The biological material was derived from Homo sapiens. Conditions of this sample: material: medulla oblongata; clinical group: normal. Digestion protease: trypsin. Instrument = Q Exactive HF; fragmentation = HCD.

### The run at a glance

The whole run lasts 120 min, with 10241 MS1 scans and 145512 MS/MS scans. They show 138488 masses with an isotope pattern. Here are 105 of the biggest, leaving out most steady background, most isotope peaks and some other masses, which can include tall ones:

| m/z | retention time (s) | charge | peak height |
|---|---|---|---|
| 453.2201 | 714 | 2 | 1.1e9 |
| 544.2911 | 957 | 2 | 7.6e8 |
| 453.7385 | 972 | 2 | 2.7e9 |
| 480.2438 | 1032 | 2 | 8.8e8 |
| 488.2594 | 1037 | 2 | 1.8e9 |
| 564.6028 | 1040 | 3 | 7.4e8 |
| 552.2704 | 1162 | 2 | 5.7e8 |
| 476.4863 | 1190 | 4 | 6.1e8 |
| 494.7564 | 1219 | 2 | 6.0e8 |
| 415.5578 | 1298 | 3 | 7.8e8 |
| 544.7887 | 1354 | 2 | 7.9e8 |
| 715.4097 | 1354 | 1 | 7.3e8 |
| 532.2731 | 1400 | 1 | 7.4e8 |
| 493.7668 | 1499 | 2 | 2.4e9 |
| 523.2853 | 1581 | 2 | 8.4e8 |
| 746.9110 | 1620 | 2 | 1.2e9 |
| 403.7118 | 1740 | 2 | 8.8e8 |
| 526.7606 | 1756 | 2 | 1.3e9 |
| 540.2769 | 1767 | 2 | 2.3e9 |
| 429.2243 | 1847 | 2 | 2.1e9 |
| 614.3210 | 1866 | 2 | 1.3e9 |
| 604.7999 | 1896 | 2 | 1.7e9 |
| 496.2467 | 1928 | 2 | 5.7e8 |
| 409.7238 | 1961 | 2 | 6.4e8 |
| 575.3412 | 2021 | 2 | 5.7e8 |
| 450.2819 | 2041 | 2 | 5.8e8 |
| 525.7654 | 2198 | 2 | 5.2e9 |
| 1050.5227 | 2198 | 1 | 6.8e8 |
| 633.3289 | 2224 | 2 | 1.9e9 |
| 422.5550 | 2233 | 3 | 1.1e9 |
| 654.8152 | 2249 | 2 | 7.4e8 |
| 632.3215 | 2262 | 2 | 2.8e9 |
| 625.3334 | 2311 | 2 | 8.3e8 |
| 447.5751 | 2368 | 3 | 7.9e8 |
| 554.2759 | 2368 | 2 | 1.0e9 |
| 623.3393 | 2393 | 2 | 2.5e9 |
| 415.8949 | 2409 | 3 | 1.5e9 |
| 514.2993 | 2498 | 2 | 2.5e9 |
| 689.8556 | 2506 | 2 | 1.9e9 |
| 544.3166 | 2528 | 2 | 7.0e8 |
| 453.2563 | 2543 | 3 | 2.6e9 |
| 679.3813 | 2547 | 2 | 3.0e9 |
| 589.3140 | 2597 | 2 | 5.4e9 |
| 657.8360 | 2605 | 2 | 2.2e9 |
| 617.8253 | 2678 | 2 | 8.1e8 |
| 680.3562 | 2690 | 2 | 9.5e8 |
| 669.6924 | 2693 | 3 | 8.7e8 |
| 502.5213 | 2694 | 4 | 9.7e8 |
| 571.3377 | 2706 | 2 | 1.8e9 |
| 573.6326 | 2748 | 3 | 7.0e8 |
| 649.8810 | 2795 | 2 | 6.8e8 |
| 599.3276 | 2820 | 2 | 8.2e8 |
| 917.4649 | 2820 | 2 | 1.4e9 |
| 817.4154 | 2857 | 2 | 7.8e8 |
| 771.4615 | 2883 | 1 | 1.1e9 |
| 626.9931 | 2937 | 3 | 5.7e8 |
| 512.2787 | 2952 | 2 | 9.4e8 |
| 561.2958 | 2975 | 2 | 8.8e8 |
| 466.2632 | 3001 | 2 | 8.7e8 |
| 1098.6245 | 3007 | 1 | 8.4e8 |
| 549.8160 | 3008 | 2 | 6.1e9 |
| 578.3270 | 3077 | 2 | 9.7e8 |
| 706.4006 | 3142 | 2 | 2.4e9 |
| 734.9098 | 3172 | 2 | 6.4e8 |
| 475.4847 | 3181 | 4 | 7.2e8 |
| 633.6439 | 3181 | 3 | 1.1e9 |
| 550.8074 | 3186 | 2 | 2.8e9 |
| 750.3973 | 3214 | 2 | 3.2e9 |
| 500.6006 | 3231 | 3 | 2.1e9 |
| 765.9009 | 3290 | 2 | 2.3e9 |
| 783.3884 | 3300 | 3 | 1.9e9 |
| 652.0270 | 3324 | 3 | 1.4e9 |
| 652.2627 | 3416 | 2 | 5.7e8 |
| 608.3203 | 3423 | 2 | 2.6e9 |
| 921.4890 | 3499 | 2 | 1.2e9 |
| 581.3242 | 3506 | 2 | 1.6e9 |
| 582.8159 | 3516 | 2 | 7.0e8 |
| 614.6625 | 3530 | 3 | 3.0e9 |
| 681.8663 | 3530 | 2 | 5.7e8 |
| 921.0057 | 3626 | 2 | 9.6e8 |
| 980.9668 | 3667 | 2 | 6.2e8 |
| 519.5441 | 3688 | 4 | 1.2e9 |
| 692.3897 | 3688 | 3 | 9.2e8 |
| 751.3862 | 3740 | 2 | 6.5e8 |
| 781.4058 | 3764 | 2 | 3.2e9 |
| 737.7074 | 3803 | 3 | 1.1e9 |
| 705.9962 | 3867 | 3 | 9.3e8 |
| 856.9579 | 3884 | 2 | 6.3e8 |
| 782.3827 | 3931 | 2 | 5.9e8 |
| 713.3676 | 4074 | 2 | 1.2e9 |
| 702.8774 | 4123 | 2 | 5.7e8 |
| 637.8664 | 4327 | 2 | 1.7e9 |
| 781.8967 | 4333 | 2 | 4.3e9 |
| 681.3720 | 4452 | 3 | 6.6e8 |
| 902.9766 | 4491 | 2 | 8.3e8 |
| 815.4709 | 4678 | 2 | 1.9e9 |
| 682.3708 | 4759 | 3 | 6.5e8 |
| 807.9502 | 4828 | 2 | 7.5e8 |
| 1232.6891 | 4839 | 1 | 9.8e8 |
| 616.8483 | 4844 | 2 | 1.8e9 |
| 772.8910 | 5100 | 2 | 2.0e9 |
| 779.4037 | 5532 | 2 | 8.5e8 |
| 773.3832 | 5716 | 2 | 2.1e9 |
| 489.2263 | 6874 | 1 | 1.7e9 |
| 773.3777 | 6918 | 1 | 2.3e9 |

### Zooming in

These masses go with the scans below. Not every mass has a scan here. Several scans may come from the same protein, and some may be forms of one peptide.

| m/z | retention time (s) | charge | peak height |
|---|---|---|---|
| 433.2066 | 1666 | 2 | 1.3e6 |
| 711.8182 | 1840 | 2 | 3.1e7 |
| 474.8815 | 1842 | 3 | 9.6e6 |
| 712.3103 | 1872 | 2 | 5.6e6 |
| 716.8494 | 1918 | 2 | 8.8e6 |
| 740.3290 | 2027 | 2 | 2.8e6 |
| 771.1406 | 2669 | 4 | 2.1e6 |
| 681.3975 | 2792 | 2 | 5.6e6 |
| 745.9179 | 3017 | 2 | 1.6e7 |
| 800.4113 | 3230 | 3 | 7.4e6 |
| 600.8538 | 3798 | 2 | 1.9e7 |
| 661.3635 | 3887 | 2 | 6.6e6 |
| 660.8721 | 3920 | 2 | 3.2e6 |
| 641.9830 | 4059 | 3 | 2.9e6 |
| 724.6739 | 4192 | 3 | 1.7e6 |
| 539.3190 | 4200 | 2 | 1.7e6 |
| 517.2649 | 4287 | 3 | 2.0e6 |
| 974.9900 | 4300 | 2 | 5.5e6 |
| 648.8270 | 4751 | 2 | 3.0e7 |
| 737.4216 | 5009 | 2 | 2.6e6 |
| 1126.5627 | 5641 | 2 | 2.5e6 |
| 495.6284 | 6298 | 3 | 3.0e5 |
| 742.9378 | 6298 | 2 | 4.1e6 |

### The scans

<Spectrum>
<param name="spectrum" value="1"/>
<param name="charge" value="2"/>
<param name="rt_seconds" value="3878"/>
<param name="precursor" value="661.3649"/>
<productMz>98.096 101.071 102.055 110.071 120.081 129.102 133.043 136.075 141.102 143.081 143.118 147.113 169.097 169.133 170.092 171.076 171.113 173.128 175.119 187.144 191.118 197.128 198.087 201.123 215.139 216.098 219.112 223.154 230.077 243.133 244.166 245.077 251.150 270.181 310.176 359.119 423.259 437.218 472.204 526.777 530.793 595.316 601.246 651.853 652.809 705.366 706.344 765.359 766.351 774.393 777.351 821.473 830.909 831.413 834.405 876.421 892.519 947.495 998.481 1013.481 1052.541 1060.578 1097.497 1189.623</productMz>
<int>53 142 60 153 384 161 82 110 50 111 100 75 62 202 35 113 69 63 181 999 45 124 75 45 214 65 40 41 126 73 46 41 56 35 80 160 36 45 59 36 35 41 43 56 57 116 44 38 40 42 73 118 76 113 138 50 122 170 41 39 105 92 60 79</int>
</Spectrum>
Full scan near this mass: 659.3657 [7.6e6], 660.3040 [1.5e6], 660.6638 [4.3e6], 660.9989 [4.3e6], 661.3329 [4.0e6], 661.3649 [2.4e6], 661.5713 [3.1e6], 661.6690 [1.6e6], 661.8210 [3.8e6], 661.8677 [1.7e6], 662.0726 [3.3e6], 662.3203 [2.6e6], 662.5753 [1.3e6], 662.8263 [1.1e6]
Explained peaks: y1 (147.113) | y2 (310.176) | y3 (423.259) | y7 (821.473) | y8 (892.519) | y9 (1052.541) | y9 2+ (526.777) | b2 (171.113) | b3 (270.181) | y1-H2O (129.102) | a2 (143.118) | immonium C(cam) (133.043) | immonium Y (136.075)
Suggested sequence: LGVC(+57.02)AN(+0.98)GLLIYK
Certainty: 0.80
Also possible: other, 0.20

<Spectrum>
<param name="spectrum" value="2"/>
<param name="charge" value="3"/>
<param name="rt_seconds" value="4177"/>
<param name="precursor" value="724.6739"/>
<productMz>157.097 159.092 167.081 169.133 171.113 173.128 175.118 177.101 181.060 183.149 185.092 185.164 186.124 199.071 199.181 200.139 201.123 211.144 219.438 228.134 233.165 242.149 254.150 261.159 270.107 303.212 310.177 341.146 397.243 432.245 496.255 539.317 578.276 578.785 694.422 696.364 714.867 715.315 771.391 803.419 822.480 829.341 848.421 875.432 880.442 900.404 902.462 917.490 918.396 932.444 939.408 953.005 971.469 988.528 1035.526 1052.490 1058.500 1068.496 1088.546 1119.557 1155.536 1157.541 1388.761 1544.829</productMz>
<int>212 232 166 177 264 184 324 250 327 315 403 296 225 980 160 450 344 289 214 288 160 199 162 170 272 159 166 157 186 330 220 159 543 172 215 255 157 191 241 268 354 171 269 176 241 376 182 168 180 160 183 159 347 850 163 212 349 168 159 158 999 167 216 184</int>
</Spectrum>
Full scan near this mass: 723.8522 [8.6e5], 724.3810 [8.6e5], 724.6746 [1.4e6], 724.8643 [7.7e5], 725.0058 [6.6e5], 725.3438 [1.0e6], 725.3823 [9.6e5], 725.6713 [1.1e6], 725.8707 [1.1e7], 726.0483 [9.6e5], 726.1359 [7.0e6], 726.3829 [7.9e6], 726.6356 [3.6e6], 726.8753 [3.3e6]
Explained peaks: y2 (310.177) | y3 (496.255) | y5 (771.391) | y7 (971.469) | y8 (1058.500) | y9 (1155.536) | y9 2+ (578.276) | b9 (918.396) | b3-H2O (254.150) | b8-H2O (829.341) | b9-H2O (900.404) | immonium W (159.092)
Suggested sequence: GTLQC(+57.02)EASAVPSAEFQWYK
Certainty: 0.90
Also possible: none

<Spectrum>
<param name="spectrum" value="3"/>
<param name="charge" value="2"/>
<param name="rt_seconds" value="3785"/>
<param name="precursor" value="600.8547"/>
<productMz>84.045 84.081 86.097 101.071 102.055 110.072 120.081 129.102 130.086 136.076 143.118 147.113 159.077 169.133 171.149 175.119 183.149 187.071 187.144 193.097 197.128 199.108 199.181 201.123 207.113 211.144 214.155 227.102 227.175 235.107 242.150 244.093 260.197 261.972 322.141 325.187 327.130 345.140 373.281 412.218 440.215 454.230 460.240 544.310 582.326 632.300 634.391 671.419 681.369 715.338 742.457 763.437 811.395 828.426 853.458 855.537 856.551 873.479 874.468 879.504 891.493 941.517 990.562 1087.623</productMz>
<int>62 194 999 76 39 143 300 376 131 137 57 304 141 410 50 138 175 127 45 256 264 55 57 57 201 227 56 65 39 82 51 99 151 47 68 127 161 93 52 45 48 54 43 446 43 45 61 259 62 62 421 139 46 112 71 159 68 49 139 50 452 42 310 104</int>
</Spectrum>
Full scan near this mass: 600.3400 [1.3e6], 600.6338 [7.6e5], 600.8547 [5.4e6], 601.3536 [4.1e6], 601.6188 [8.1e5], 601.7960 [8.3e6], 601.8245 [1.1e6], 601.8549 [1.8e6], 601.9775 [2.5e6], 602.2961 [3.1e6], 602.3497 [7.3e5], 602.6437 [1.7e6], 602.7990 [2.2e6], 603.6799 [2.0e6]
Explained peaks: y1 (147.113) | y2 (260.197) | y3 (373.281) | y5 (634.391) | y6 (763.437) | y7 (891.493) | y8 (990.562) | y9 (1087.623) | y9 2+ (544.310) | b2 (211.144) | b7 (828.426) | b8 (941.517) | y1-H2O (129.102) | y1-NH3 (130.086) | y7-H2O (873.479) | y7-NH3 (874.468) | b7-NH3 (811.395) | a2 (183.149) | int(PV-CO) (169.133) | int(PV) (197.128) | int(LL-CO) (199.181) | int(LL) (227.175) | int(EN) (244.093) | int(PVQ) (325.187) | int(PVQE) (454.230) | int(PVQENF) (715.338) | immonium E-H2O (84.045) | immonium K-NH3 (84.081) | immonium L/I (86.097) | immonium Q (101.071) | immonium E (102.055) | immonium F (120.081)
Suggested sequence: LPVQENFLLK
Certainty: 0.99
Also possible: none

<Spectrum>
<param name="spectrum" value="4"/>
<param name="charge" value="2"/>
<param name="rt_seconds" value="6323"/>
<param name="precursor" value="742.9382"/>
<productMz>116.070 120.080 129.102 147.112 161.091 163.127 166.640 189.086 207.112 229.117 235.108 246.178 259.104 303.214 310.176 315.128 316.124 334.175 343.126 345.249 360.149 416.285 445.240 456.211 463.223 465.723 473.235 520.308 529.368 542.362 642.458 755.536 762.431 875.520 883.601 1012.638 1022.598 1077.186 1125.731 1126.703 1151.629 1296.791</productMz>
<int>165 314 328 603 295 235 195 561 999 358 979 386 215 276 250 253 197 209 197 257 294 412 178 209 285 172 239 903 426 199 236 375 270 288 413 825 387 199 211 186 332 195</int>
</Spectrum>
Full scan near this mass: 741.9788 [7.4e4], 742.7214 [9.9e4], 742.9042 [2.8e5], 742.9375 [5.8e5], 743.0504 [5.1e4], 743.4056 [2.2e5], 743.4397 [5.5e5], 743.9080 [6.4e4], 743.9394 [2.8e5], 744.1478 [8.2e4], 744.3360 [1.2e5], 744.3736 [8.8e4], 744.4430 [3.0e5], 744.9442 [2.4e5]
Explained peaks: y1 (147.112) | y2 (246.178) | y3 (345.249) | y4 (416.285) | y5 (529.368) | y6 (642.458) | y7 (755.536) | y8 (883.601) | y9 (1012.638) | y10 (1125.731) | y12 (1296.791) | b2 (189.086) | b4 (360.149) | b5 (473.235) | y1-H2O (129.102) | b4-NH3 (343.126) | b5-NH3 (456.211) | a2 (161.091) | a5 (445.240) | int(SGN) (259.104)
Suggested sequence: TSGNLEQLLLAVVK
Certainty: 0.99
Also possible: none

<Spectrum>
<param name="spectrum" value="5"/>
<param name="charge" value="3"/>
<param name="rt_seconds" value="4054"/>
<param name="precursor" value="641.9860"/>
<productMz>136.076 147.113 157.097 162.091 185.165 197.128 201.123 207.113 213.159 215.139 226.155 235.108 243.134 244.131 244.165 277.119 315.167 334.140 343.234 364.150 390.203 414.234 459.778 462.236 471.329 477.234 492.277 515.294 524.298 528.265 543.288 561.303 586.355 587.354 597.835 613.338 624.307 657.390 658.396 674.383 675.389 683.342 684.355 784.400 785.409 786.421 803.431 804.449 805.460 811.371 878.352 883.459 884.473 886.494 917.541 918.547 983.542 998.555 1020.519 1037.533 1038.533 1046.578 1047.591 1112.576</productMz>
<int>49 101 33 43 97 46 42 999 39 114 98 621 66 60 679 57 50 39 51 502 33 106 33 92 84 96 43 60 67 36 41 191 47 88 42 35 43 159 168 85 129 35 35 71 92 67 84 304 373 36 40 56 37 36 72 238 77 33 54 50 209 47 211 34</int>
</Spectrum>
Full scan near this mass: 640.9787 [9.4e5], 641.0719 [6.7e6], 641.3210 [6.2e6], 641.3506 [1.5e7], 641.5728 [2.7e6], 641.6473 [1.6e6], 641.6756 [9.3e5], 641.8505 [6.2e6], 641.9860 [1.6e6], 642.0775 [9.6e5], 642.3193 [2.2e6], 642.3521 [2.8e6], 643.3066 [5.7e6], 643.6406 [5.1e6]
Explained peaks: y5 (587.354) | y8 (886.494) | y9 (983.542) | y9 2+ (492.277) | y10 (1112.576) | y11 2+ (613.338)
Suggested sequence: (+57.02)-GSDHSASLEPGELAELVR
Certainty: 0.25
Also possible: GSDH(+57.02)SASLEPGELAELVR, 0.10; other, 0.65
The peaks do not settle the modification site.

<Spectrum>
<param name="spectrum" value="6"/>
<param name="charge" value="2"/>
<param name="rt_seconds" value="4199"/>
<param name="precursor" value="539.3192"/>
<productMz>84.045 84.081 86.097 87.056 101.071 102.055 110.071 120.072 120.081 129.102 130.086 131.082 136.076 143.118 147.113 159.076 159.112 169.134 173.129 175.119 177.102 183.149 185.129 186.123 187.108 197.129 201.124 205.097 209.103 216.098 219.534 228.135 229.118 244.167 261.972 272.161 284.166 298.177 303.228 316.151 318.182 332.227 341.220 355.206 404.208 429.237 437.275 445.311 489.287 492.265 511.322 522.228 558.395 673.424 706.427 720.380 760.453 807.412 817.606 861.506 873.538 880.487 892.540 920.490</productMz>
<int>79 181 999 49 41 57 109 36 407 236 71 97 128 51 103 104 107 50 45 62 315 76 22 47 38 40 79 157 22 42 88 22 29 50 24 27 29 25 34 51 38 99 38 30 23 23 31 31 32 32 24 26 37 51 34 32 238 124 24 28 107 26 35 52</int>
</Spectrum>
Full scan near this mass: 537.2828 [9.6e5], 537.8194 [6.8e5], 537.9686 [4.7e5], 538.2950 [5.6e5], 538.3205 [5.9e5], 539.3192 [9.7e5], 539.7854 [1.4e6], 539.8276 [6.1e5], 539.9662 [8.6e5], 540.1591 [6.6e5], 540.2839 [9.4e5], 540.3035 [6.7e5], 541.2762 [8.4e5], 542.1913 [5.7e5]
Explained peaks: y1 (147.113) | y2 (332.227) | y3 (445.311) | y4 (558.395) | y5 (673.424) | y6 (760.453) | y7 (873.538) | y7 2+ (437.275) | b2 (205.097) | b3 (318.182) | y1-H2O (129.102) | y1-NH3 (130.086) | a2 (177.102) | int(LS-CO) (173.129) | int(LS) (201.124) | int(DL) (229.118) | int(LSD) (316.151) | int(LSDL) (429.237) | immonium K-NH3 (84.081) | immonium L/I (86.097) | immonium F (120.081)
Suggested sequence: GFLSDLLK(+57.02)K
Certainty: 0.90
Also possible: none

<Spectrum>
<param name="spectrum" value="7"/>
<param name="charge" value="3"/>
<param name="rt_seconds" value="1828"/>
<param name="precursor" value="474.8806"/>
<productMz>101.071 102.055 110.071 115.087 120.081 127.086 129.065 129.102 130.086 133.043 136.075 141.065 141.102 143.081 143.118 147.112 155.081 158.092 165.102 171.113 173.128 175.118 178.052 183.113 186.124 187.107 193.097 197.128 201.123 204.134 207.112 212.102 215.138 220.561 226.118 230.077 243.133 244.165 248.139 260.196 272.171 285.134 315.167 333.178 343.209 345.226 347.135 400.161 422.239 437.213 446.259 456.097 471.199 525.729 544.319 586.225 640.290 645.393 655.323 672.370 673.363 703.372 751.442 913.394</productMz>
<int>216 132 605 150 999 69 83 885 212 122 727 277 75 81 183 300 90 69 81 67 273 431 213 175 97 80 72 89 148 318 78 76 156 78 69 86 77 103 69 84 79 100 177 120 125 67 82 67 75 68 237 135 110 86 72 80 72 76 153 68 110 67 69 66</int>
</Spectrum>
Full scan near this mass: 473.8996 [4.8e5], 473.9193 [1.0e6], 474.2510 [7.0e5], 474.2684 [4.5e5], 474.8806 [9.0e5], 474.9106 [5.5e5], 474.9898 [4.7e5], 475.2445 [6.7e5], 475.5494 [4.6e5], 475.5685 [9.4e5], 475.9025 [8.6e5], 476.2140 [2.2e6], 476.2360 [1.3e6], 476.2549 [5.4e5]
Explained peaks: y1 (147.112) | y2 (204.134) | y3 (333.178) | y4 (446.259) | b2 (285.134) | b3 (400.161) | b4 (471.199) | b5 (586.225) | y1-H2O (129.102) | y1-NH3 (130.086) | y2-H2O (186.124) | y2-NH3 (187.107) | y3-H2O (315.167) | immonium E (102.055) | immonium H (110.071) | immonium F (120.081) | immonium Y (136.075)
Suggested sequence: HFDADGNGYIEGK
Certainty: 0.99
Also possible: none

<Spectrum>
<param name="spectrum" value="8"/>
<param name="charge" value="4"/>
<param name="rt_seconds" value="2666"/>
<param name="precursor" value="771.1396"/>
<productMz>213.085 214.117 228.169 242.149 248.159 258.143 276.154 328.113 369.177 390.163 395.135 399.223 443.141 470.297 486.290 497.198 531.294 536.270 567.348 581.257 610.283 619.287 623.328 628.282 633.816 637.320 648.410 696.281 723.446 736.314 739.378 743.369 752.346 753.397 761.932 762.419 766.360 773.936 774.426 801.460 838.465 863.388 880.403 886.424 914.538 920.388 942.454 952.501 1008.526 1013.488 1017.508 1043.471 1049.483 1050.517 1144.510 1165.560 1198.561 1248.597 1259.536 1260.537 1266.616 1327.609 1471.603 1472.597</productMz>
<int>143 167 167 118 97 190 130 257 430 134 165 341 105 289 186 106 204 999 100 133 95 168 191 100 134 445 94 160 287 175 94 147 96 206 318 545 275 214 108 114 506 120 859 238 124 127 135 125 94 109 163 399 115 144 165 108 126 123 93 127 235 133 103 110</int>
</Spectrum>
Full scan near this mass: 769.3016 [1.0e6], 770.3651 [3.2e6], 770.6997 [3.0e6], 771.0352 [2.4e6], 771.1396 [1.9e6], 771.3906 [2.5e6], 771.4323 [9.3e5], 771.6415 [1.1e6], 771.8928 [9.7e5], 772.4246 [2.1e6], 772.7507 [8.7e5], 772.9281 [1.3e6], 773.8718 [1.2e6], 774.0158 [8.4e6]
Explained peaks: y14 2+ (773.936) | y17 2+ (952.501) | b7 (886.424) | b8 (1049.483) | y2-H2O (228.169) | y18-NH3 2+ (1008.526) | b6-H2O (739.378) | b9-NH3 2+ (581.257)
Suggested sequence: TIREEQEYEEEVEEEPRPAAKPPVVK
Certainty: 0.55
Also possible: other, 0.45

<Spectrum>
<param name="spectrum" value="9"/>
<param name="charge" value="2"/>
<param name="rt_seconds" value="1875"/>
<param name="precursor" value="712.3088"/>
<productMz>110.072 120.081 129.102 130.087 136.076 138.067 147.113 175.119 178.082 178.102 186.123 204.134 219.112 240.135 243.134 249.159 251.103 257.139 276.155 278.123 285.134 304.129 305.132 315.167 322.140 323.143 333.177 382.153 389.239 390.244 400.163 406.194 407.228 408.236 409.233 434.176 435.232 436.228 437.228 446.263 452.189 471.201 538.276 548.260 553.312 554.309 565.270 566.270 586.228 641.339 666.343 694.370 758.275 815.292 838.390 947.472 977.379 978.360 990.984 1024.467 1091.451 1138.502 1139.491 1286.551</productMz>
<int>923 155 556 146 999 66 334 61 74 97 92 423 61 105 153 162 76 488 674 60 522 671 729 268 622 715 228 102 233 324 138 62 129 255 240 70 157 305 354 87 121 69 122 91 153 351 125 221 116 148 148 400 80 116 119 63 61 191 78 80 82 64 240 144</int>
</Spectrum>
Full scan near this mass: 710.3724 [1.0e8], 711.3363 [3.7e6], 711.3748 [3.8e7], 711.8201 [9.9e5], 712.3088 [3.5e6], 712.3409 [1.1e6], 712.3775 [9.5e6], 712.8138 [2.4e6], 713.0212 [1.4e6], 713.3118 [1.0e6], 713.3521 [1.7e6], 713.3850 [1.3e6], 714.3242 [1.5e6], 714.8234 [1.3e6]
Relative to scan 7, this peptide measures about 0.98 Da heavier. The peaks in common include that scan's b2, b3, b4, b5, y1, y2, y3 and y4.
Explained peaks: y1 (147.113) | y2 (204.134) | y3 (333.177) | y4 (446.263) | y6 (666.343) | y8 (838.390) | y10 (1024.467) | y11 (1139.491) | y12 (1286.551) | b2 (285.134) | b3 (400.163) | b4 (471.201) | b5 (586.228) | b7 (758.275) | b8 (815.292) | b9 (978.360) | b10 (1091.451) | y1-H2O (129.102) | y1-NH3 (130.087) | y2-H2O (186.123) | y3-H2O (315.167) | b3-H2O (382.153) | a2 (257.139) | int(IE) (243.134) | int(YIE) (406.194) | immonium H (110.072) | immonium F (120.081) | immonium Y (136.076)
Suggested sequence: HFDADGN(+0.98)GYIEGK
Certainty: 0.98
Also possible: none

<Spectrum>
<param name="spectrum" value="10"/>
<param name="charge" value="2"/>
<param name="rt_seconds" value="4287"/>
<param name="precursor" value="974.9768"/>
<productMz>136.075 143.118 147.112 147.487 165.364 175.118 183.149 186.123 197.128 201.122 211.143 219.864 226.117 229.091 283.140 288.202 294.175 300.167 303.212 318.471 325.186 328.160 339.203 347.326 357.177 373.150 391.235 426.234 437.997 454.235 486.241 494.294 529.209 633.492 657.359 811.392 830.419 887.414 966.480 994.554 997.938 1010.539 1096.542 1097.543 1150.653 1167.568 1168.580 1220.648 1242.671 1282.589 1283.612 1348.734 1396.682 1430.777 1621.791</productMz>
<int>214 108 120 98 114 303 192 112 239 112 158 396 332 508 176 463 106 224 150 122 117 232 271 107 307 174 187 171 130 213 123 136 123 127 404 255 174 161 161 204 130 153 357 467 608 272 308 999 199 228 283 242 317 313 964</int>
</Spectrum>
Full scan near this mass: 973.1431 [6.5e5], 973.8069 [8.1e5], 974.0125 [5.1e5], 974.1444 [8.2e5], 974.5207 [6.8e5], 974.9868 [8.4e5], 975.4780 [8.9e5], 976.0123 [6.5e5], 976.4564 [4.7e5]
Explained peaks: y1 (175.118) | y9 (1097.543) | y10 (1168.580) | y11 (1283.612) | y12 (1396.682) | y14 (1621.791) | y14 2+ (811.392) | b3 (229.091) | b4 (328.160) | a4 (300.167) | precursor-NH3 2+ (966.480) | int(VPQ) (325.186) | int(PQL) (339.203) | int(QLD) (357.177) | immonium Y (136.075)
Suggested sequence: GGNVPQLDAPISQ(+0.98)FYADR
Certainty: 0.70
Also possible: other, 0.30

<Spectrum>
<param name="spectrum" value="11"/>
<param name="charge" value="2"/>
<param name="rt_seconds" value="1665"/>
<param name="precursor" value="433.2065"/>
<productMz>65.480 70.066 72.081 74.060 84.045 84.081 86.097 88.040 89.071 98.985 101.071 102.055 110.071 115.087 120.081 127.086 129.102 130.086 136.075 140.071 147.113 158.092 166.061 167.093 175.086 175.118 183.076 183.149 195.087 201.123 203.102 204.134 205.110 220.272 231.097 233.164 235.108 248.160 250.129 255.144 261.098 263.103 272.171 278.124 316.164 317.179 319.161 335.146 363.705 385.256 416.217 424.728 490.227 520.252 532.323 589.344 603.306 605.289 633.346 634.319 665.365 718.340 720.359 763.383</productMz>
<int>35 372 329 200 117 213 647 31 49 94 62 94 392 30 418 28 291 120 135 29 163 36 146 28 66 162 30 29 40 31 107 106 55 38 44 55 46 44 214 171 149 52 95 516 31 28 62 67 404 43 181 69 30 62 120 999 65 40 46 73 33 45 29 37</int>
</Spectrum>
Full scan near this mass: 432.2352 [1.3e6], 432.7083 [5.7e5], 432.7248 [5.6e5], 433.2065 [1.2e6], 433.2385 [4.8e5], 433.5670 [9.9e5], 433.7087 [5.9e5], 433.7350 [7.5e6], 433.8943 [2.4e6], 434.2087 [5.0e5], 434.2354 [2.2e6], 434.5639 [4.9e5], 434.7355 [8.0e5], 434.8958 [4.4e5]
Explained peaks: y1 (147.113) | y2 (204.134) | y3 (319.161) | y6 (603.306) | y7 (718.340) | b2 (263.103) | b4 (490.227) | y1-H2O (129.102) | y1-NH3 (130.086) | a2 (235.108) | immonium K-NH3 (84.081) | immonium L/I (86.097) | immonium D (88.040) | immonium F (120.081)
Suggested sequence: FDLNGDGK
Certainty: 0.85
Also possible: other, 0.15

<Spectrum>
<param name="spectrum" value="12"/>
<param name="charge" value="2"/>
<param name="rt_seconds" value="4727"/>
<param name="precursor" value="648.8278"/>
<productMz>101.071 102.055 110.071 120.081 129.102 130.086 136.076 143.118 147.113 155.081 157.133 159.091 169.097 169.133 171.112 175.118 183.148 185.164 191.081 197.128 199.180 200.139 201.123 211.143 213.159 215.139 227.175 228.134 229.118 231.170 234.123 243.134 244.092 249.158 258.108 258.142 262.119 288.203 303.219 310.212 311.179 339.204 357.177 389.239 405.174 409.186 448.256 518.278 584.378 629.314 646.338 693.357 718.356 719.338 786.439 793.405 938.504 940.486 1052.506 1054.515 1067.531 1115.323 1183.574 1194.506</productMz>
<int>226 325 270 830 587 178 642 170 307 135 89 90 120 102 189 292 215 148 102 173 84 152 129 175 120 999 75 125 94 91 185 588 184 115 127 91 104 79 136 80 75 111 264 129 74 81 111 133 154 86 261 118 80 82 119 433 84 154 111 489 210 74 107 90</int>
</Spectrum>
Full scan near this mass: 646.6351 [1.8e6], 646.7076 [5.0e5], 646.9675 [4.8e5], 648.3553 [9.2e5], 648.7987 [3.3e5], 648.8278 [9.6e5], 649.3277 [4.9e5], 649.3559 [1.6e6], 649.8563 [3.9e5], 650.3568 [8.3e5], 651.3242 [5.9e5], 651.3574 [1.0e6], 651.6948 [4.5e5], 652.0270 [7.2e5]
Explained peaks: y1 (147.113) | y3 (389.239) | y4 (518.278) | y5 (646.338) | y6 (793.405) | y7 (940.486) | y8 (1054.515) | y9 (1183.574) | b2 (243.134) | b3 (357.177) | y1-H2O (129.102) | y1-NH3 (130.086) | y2-H2O (258.142) | y5-NH3 (629.314) | a2 (215.139) | int(NF-CO) (234.123) | int(EN) (244.092) | int(QE) (258.108) | int(NF) (262.119) | int(FQE) (405.174) | int(NFF) (409.186) | immonium Q (101.071) | immonium E (102.055) | immonium F (120.081)
Suggested sequence: LENFFQELEK
Certainty: 0.99
Also possible: none

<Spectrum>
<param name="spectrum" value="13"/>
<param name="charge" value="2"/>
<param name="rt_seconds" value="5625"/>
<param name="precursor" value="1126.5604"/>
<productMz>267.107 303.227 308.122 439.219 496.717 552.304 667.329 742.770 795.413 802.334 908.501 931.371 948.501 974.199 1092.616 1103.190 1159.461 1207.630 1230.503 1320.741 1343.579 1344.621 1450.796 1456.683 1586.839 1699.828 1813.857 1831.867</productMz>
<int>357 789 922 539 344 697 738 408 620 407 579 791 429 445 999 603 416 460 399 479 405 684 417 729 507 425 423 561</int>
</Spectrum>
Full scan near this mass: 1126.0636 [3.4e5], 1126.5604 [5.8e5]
Explained peaks: y3 (439.219) | y4 (552.304) | y5 (667.329) | y6 (795.413) | y7 (908.501) | y9 (1092.616) | y10 (1207.630) | y11 (1320.741) | y13 (1586.839) | b3 (308.122) | b7 (802.334) | b8 (931.371) | b11 (1230.503) | b12 (1343.579) | b13 (1456.683) | b15 (1699.828) | y15-NH3 (1813.857) | int(EH) (267.107)
Suggested sequence: SGYIDEHELDALLKDLYEK picked at isotope +1
Certainty: 0.99
Also possible: none

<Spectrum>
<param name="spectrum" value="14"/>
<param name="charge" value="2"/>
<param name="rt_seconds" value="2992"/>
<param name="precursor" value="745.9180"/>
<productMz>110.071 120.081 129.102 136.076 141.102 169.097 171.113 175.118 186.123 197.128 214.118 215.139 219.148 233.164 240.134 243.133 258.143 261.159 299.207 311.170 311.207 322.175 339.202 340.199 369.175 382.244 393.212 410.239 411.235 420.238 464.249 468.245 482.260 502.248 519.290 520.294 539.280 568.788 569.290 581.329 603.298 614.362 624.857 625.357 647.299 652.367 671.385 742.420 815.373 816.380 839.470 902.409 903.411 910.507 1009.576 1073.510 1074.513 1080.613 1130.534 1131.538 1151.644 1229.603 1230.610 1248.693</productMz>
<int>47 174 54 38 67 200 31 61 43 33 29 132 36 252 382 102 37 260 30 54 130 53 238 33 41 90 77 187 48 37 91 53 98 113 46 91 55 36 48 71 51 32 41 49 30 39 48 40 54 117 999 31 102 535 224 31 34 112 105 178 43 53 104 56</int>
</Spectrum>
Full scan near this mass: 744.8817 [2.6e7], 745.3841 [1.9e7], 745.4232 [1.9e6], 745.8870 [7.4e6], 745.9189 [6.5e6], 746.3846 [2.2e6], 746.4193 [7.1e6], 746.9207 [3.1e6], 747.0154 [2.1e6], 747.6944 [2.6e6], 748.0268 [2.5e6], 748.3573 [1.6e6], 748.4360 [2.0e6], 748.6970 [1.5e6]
Explained peaks: y1 (175.118) | y6 (614.362) | y7 (671.385) | y8 (742.420) | y9 (839.470) | y9 2+ (420.238) | y10 (910.507) | y11 (1009.576) | y12 (1080.613) | y13 (1151.644) | y14 (1248.693) | y14 2+ (624.857) | b2 (243.133) | b5 (482.260) | b6 (581.329) | b7 (652.367) | y9-H2O 2+ (411.235) | b3-H2O (322.175) | b4-H2O (393.212) | b5-H2O (464.249) | a2 (215.139) | int(PA-CO) (141.102) | int(PA) (169.097) | int(AV) (171.113) | int(PAA) (240.134) | int(PAAV) (339.202) | int(PAAVA) (410.239) | y14 2+ isotope (625.357)
Suggested sequence: ELPAAVAPAGPASLAR
Certainty: 0.99
Also possible: none
Further peaks fit a co-eluting peptide: IFVGGLSPDTPEEK, charge 2, m/z 744.88; its peaks: b2 (261.159) | y4 (502.248) | y5 (603.298) | y7 (815.373) | y8 (902.409)

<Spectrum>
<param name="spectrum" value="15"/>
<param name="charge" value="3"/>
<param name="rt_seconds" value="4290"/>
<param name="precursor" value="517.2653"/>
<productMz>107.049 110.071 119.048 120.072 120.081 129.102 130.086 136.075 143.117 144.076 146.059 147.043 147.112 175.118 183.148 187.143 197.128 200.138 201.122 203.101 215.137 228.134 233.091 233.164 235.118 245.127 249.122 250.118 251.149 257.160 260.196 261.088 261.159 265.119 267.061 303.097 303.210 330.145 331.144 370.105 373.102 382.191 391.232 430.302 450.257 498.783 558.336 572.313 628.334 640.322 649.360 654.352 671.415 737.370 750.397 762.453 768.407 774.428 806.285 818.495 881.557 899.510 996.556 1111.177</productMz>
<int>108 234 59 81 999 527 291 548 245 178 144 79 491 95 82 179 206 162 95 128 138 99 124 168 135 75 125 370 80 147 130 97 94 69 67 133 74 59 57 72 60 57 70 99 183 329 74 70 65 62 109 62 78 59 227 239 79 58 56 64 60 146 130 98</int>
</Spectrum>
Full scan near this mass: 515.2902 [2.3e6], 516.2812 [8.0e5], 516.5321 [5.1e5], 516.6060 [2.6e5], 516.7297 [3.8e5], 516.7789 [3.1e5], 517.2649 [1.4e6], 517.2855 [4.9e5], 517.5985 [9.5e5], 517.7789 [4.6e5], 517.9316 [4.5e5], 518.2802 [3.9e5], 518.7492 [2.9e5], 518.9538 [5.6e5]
Explained peaks: y1 (147.112) | y2 (260.196) | y4 2+ (261.159) | y5 (649.360) | y6 (762.453) | y7 (899.510) | y7 2+ (450.257) | y8 (996.556) | y8 2+ (498.783) | y9 2+ (572.313) | y1-H2O (129.102) | y1-NH3 (130.086) | y10-NH3 2+ (628.334) | b2-NH3 (261.088) | a2 (250.118) | int(PH) (235.118) | int(FP) (245.127) | int(HL) (251.149) | int(PHLQNF) (737.370) | immonium H (110.071) | immonium F (120.081) | immonium Y (136.075)
Suggested sequence: NYEFPHLQNFIK
Certainty: 0.99
Also possible: none

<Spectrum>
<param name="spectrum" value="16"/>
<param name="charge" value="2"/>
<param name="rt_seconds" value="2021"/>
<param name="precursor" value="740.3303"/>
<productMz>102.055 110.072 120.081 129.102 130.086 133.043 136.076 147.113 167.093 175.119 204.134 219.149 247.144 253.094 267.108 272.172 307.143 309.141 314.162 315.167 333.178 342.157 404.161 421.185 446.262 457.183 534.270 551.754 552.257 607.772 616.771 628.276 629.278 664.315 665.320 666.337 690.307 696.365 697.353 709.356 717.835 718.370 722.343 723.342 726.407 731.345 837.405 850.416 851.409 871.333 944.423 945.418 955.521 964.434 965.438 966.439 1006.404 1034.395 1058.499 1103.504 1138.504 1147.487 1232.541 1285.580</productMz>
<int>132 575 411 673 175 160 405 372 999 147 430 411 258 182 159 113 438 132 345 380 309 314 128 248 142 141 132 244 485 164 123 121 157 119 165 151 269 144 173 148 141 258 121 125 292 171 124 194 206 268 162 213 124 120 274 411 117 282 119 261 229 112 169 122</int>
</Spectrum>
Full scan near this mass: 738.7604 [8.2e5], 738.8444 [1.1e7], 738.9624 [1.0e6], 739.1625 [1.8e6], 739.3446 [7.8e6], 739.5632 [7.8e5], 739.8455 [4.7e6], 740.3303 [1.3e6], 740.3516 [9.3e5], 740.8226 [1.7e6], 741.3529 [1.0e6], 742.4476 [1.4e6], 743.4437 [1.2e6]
Explained peaks: y1 (147.113) | y2 (204.134) | y3 (333.178) | y4 (446.262) | y8 (837.405) | y11 (1138.504) | y12 (1285.580) | b2 (342.157) | b3 (457.183) | b8 (871.333) | b9 (1034.395) | b10 (1147.487) | y1-H2O (129.102) | y1-NH3 (130.086) | y3-H2O (315.167) | a1 (167.093) | a2 (314.162) | a9 (1006.404) | immonium E (102.055) | immonium H (110.072) | immonium F (120.081) | immonium Y (136.076)
Suggested sequence: (+57.02)-HFDADGNGYIEGK
Certainty: 0.45
Also possible: H(+57.02)FDADGNGYIEGK, 0.45
The peaks do not settle the modification site.

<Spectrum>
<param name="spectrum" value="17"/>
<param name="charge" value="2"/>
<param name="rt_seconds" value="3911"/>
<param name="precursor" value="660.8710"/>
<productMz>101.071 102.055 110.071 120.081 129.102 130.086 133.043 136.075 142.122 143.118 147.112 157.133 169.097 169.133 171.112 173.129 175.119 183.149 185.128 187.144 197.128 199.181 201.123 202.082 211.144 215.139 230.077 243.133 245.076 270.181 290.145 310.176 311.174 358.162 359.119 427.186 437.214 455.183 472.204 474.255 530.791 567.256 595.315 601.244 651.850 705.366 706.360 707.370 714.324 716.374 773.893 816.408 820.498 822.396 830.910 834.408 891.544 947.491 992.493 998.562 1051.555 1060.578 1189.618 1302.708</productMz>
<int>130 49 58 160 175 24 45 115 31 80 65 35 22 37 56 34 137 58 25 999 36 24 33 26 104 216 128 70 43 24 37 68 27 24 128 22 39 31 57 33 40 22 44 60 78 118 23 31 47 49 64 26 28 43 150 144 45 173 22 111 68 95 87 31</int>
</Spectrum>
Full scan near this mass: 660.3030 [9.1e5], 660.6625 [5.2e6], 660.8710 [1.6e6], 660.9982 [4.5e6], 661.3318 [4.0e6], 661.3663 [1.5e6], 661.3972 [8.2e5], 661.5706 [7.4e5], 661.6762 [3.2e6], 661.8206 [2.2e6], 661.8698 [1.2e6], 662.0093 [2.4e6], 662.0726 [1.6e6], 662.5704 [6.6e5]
Explained peaks: y1 (147.112) | y2 (310.176) | y7 (820.498) | y8 (891.544) | y9 (1051.555) | b2 (171.112) | b3 (270.181) | y1-H2O (129.102) | y1-NH3 (130.086) | a2 (143.118) | immonium C(cam) (133.043) | immonium Y (136.075)
Suggested sequence: LGVC(+57.02)ANGLLIYK
Certainty: 0.90
Also possible: none

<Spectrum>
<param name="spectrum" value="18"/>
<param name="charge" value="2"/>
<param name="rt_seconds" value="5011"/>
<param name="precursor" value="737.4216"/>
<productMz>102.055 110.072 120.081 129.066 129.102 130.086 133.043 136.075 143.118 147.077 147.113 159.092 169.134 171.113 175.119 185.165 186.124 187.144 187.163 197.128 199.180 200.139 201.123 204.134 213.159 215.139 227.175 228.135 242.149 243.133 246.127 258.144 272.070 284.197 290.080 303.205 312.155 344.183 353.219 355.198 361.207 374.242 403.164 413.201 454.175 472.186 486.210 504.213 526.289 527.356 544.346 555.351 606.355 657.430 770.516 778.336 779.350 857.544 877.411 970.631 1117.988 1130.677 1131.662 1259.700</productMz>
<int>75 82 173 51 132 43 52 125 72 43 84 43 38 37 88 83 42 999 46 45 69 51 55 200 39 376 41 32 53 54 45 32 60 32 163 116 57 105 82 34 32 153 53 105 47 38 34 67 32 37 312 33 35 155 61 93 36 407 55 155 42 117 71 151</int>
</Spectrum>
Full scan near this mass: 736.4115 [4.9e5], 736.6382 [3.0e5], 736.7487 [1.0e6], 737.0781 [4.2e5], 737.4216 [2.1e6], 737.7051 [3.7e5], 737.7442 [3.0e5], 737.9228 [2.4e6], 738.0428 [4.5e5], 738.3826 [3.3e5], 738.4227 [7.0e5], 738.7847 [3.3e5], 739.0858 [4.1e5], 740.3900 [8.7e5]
Explained peaks: y1 (147.113) | y2 (204.134) | y3 (303.205) | y4 (374.242) | y6 (544.346) | y7 (657.430) | y8 (770.516) | y9 (857.544) | y10 (970.631) | y12 (1259.700) | b2 (215.139) | b3 (344.183) | b4 (504.213) | y1-H2O (129.102) | y1-NH3 (130.086) | y2-H2O (186.124) | b2-H2O (197.128) | a2 (187.144) | int(IG-CO) (143.118) | int(IG) (171.113) | int(LI-CO) (199.180) | int(IS) (201.123) | int(LI) (227.175) | int(AVG) (228.135) | int(GLA) (242.149) | int(IE) (243.133) | int(EC(+57.02)-H2O) (272.070) | int(LIG) (284.197) | int(EC(+57.02)) (290.080) | int(IEC(+57.02)) (403.164) | immonium E (102.055) | immonium C(cam) (133.043)
Suggested sequence: TIEC(+57.02)ISLIGLAVGK
Certainty: 0.99
Also possible: none

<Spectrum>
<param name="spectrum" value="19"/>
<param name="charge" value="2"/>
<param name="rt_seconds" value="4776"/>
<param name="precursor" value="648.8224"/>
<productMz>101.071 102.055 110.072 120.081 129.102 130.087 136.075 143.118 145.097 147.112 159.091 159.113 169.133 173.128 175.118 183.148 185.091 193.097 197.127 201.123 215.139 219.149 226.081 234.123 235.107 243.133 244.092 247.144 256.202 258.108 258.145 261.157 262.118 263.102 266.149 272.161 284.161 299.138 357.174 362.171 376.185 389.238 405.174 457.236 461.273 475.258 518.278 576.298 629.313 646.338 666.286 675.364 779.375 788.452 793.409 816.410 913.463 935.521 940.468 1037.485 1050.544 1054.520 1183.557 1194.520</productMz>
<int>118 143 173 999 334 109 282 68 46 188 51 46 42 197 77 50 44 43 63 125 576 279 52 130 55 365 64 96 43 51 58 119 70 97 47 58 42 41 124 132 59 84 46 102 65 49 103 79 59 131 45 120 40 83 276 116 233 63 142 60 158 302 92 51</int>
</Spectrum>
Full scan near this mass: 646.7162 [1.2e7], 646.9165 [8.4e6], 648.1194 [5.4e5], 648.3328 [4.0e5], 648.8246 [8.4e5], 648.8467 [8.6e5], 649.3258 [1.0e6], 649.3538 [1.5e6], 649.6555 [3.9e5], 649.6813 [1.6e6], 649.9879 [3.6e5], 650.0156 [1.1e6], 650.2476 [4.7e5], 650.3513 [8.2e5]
Same precursor as scan 12. Shared peaks include scan 12's y1, y3, y4, y5, y6, y7, y8 and y9.
Explained peaks: y1 (147.112) | y3 (389.238) | y4 (518.278) | y5 (646.338) | y6 (793.409) | y7 (940.468) | y8 (1054.520) | y9 (1183.557) | b2 (243.133) | b3 (357.174) | b6 (779.375) | y1-H2O (129.102) | y1-NH3 (130.087) | y2-H2O (258.145) | y5-NH3 (629.313) | y8-NH3 (1037.485) | a2 (215.139) | int(EN-H2O) (226.081) | int(NF-CO) (234.123) | int(EN) (244.092) | int(QE) (258.108) | int(NF) (262.118) | int(FQE) (405.174) | immonium Q (101.071) | immonium E (102.055) | immonium F (120.081)
Suggested sequence: LENFFQELEK
Certainty: 0.99
Also possible: none

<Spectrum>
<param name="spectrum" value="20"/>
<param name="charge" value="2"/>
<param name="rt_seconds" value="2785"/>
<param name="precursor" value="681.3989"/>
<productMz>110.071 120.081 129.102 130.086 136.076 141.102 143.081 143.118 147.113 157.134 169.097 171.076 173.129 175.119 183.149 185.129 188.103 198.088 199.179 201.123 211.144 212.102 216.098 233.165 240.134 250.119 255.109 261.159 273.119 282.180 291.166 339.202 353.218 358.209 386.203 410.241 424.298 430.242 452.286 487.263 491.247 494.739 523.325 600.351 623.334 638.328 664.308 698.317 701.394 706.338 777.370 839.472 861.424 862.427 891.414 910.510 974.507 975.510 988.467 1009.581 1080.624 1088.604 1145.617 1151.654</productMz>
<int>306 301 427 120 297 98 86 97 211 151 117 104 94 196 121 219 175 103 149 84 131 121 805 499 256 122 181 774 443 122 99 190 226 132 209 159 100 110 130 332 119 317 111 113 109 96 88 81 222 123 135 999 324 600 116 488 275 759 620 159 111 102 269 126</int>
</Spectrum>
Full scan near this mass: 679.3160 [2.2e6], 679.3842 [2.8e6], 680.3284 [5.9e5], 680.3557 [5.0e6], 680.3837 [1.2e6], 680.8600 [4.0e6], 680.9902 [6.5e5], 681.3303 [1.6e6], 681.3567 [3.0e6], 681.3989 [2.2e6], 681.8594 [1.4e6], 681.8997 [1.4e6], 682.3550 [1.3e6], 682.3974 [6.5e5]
Relative to scan 14, the neutral mass is about 129.04 Da lighter. The peaks in common include that scan's y1, y9, y10, y11, y12 and y13. Moved by the same mass: that scan's b5 to 353.218 (b4 here), b6 to 452.286 (b5 here), b7 to 523.325 (b6 here).
Explained peaks: y1 (175.119) | y9 (839.472) | y10 (910.510) | y11 (1009.581) | y12 (1080.624) | y13 (1151.654) | b2 (211.144) | b3 (282.180) | b4 (353.218) | b5 (452.286) | b6 (523.325) | a2 (183.149)
Suggested sequence: LPAAVAPAGPASLAR
Certainty: 0.90
Also possible: none

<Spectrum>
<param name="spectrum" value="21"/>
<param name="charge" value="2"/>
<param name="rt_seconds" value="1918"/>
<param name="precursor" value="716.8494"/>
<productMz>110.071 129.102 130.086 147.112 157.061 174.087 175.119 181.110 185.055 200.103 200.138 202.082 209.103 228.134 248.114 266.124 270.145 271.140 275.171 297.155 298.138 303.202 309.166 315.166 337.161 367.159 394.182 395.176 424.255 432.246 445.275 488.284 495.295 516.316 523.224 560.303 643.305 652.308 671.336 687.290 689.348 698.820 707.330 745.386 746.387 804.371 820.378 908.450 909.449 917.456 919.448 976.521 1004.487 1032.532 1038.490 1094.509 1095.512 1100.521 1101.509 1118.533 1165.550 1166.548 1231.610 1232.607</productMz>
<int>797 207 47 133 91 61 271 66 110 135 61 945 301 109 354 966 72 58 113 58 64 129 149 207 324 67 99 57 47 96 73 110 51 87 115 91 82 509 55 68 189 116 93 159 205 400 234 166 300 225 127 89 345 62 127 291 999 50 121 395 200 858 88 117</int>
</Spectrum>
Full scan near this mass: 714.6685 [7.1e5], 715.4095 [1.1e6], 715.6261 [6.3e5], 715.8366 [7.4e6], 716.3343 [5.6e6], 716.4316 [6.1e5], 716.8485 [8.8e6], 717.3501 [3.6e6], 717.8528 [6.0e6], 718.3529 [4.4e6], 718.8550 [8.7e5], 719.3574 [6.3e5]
Explained peaks: y1 (147.112) | y3 (303.202) | y4 (432.246) | y5 (560.303) | y6 (689.348) | y7 (804.371) | y8 (917.456) | y9 (1004.487) | y10 (1118.533) | y11 (1231.610) | b2 (202.082) | b3 (315.166) | y1-H2O (129.102) | y1-NH3 (130.086) | y6-H2O (671.336) | y10-H2O (1100.521) | y10-NH3 (1101.509) | b2-NH3 (185.055) | b3-H2O (297.155) | b3-NH3 (298.138) | a2 (174.087) | y11 isotope (1232.607)
Suggested sequence: SNLNSLDEQEGVK
Certainty: 0.99
Also possible: none

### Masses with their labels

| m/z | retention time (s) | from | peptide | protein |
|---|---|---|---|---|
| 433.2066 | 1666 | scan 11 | FDLNGDGK | CALB2 |
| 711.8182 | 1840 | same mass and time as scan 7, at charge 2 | HFDADGNGYIEGK | CALB2 |
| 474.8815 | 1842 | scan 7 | HFDADGNGYIEGK | CALB2 |
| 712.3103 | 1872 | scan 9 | HFDADGN(+0.98)GYIEGK | CALB2 |
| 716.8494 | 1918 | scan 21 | SNLNSLDEQEGVK | GGCT |
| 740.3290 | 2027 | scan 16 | (+57.02)-HFDADGNGYIEGK (site uncertain) | CALB2 |
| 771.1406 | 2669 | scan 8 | TIREEQEYEEEVEEEPRPAAKPPVVK (uncertain) | a variant or close relative of EPB41L2, if the peptide is right |
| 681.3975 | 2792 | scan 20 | LPAAVAPAGPASLAR | PGLS |
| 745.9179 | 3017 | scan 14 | ELPAAVAPAGPASLAR | PGLS |
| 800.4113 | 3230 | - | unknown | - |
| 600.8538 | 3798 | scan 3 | LPVQENFLLK | CALB2 (or a close relative) |
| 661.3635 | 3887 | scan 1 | LGVC(+57.02)AN(+0.98)GLLIYK (uncertain) | EPB41L2, if the peptide is right |
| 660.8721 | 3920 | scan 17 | LGVC(+57.02)ANGLLIYK | EPB41L2 |
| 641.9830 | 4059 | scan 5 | (+57.02)-GSDHSASLEPGELAELVR (only a guess) | NANS, if the peptide is right |
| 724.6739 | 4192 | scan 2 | GTLQC(+57.02)EASAVPSAEFQWYK | NTM |
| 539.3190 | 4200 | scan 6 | GFLSDLLK(+57.02)K | CALB2 |
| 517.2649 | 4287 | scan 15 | NYEFPHLQNFIK | ENPP4 |
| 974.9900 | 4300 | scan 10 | GGNVPQLDAPISQ(+0.98)FYADR (uncertain) | CADPS, if the peptide is right |
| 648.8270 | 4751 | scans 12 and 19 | LENFFQELEK | CALB2 |
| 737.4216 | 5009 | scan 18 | TIEC(+57.02)ISLIGLAVGK | IPO5 |
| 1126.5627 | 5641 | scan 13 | SGYIDEHELDALLKDLYEK picked at isotope +1 | CALB2 |
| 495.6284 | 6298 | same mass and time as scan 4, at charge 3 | TSGNLEQLLLAVVK | ANXA5 |
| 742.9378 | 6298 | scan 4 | TSGNLEQLLLAVVK | ANXA5 |

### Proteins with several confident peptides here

- Scans 3, 6, 7, 9, 11, 12, 13, 16 and 19: 6 peptides of Calretinin (CALB2, P22676). These scans cover residues 27-39, 41-50, 134-142, 163-170, 180-189 and 212-230 of its 271 residues. 1 of the peptides could also come from a close relative.
- Scans 14 and 20: 2 peptides of 6-phosphogluconolactonase (PGLS, O95336). These scans cover residues 57-72 of its 258 residues.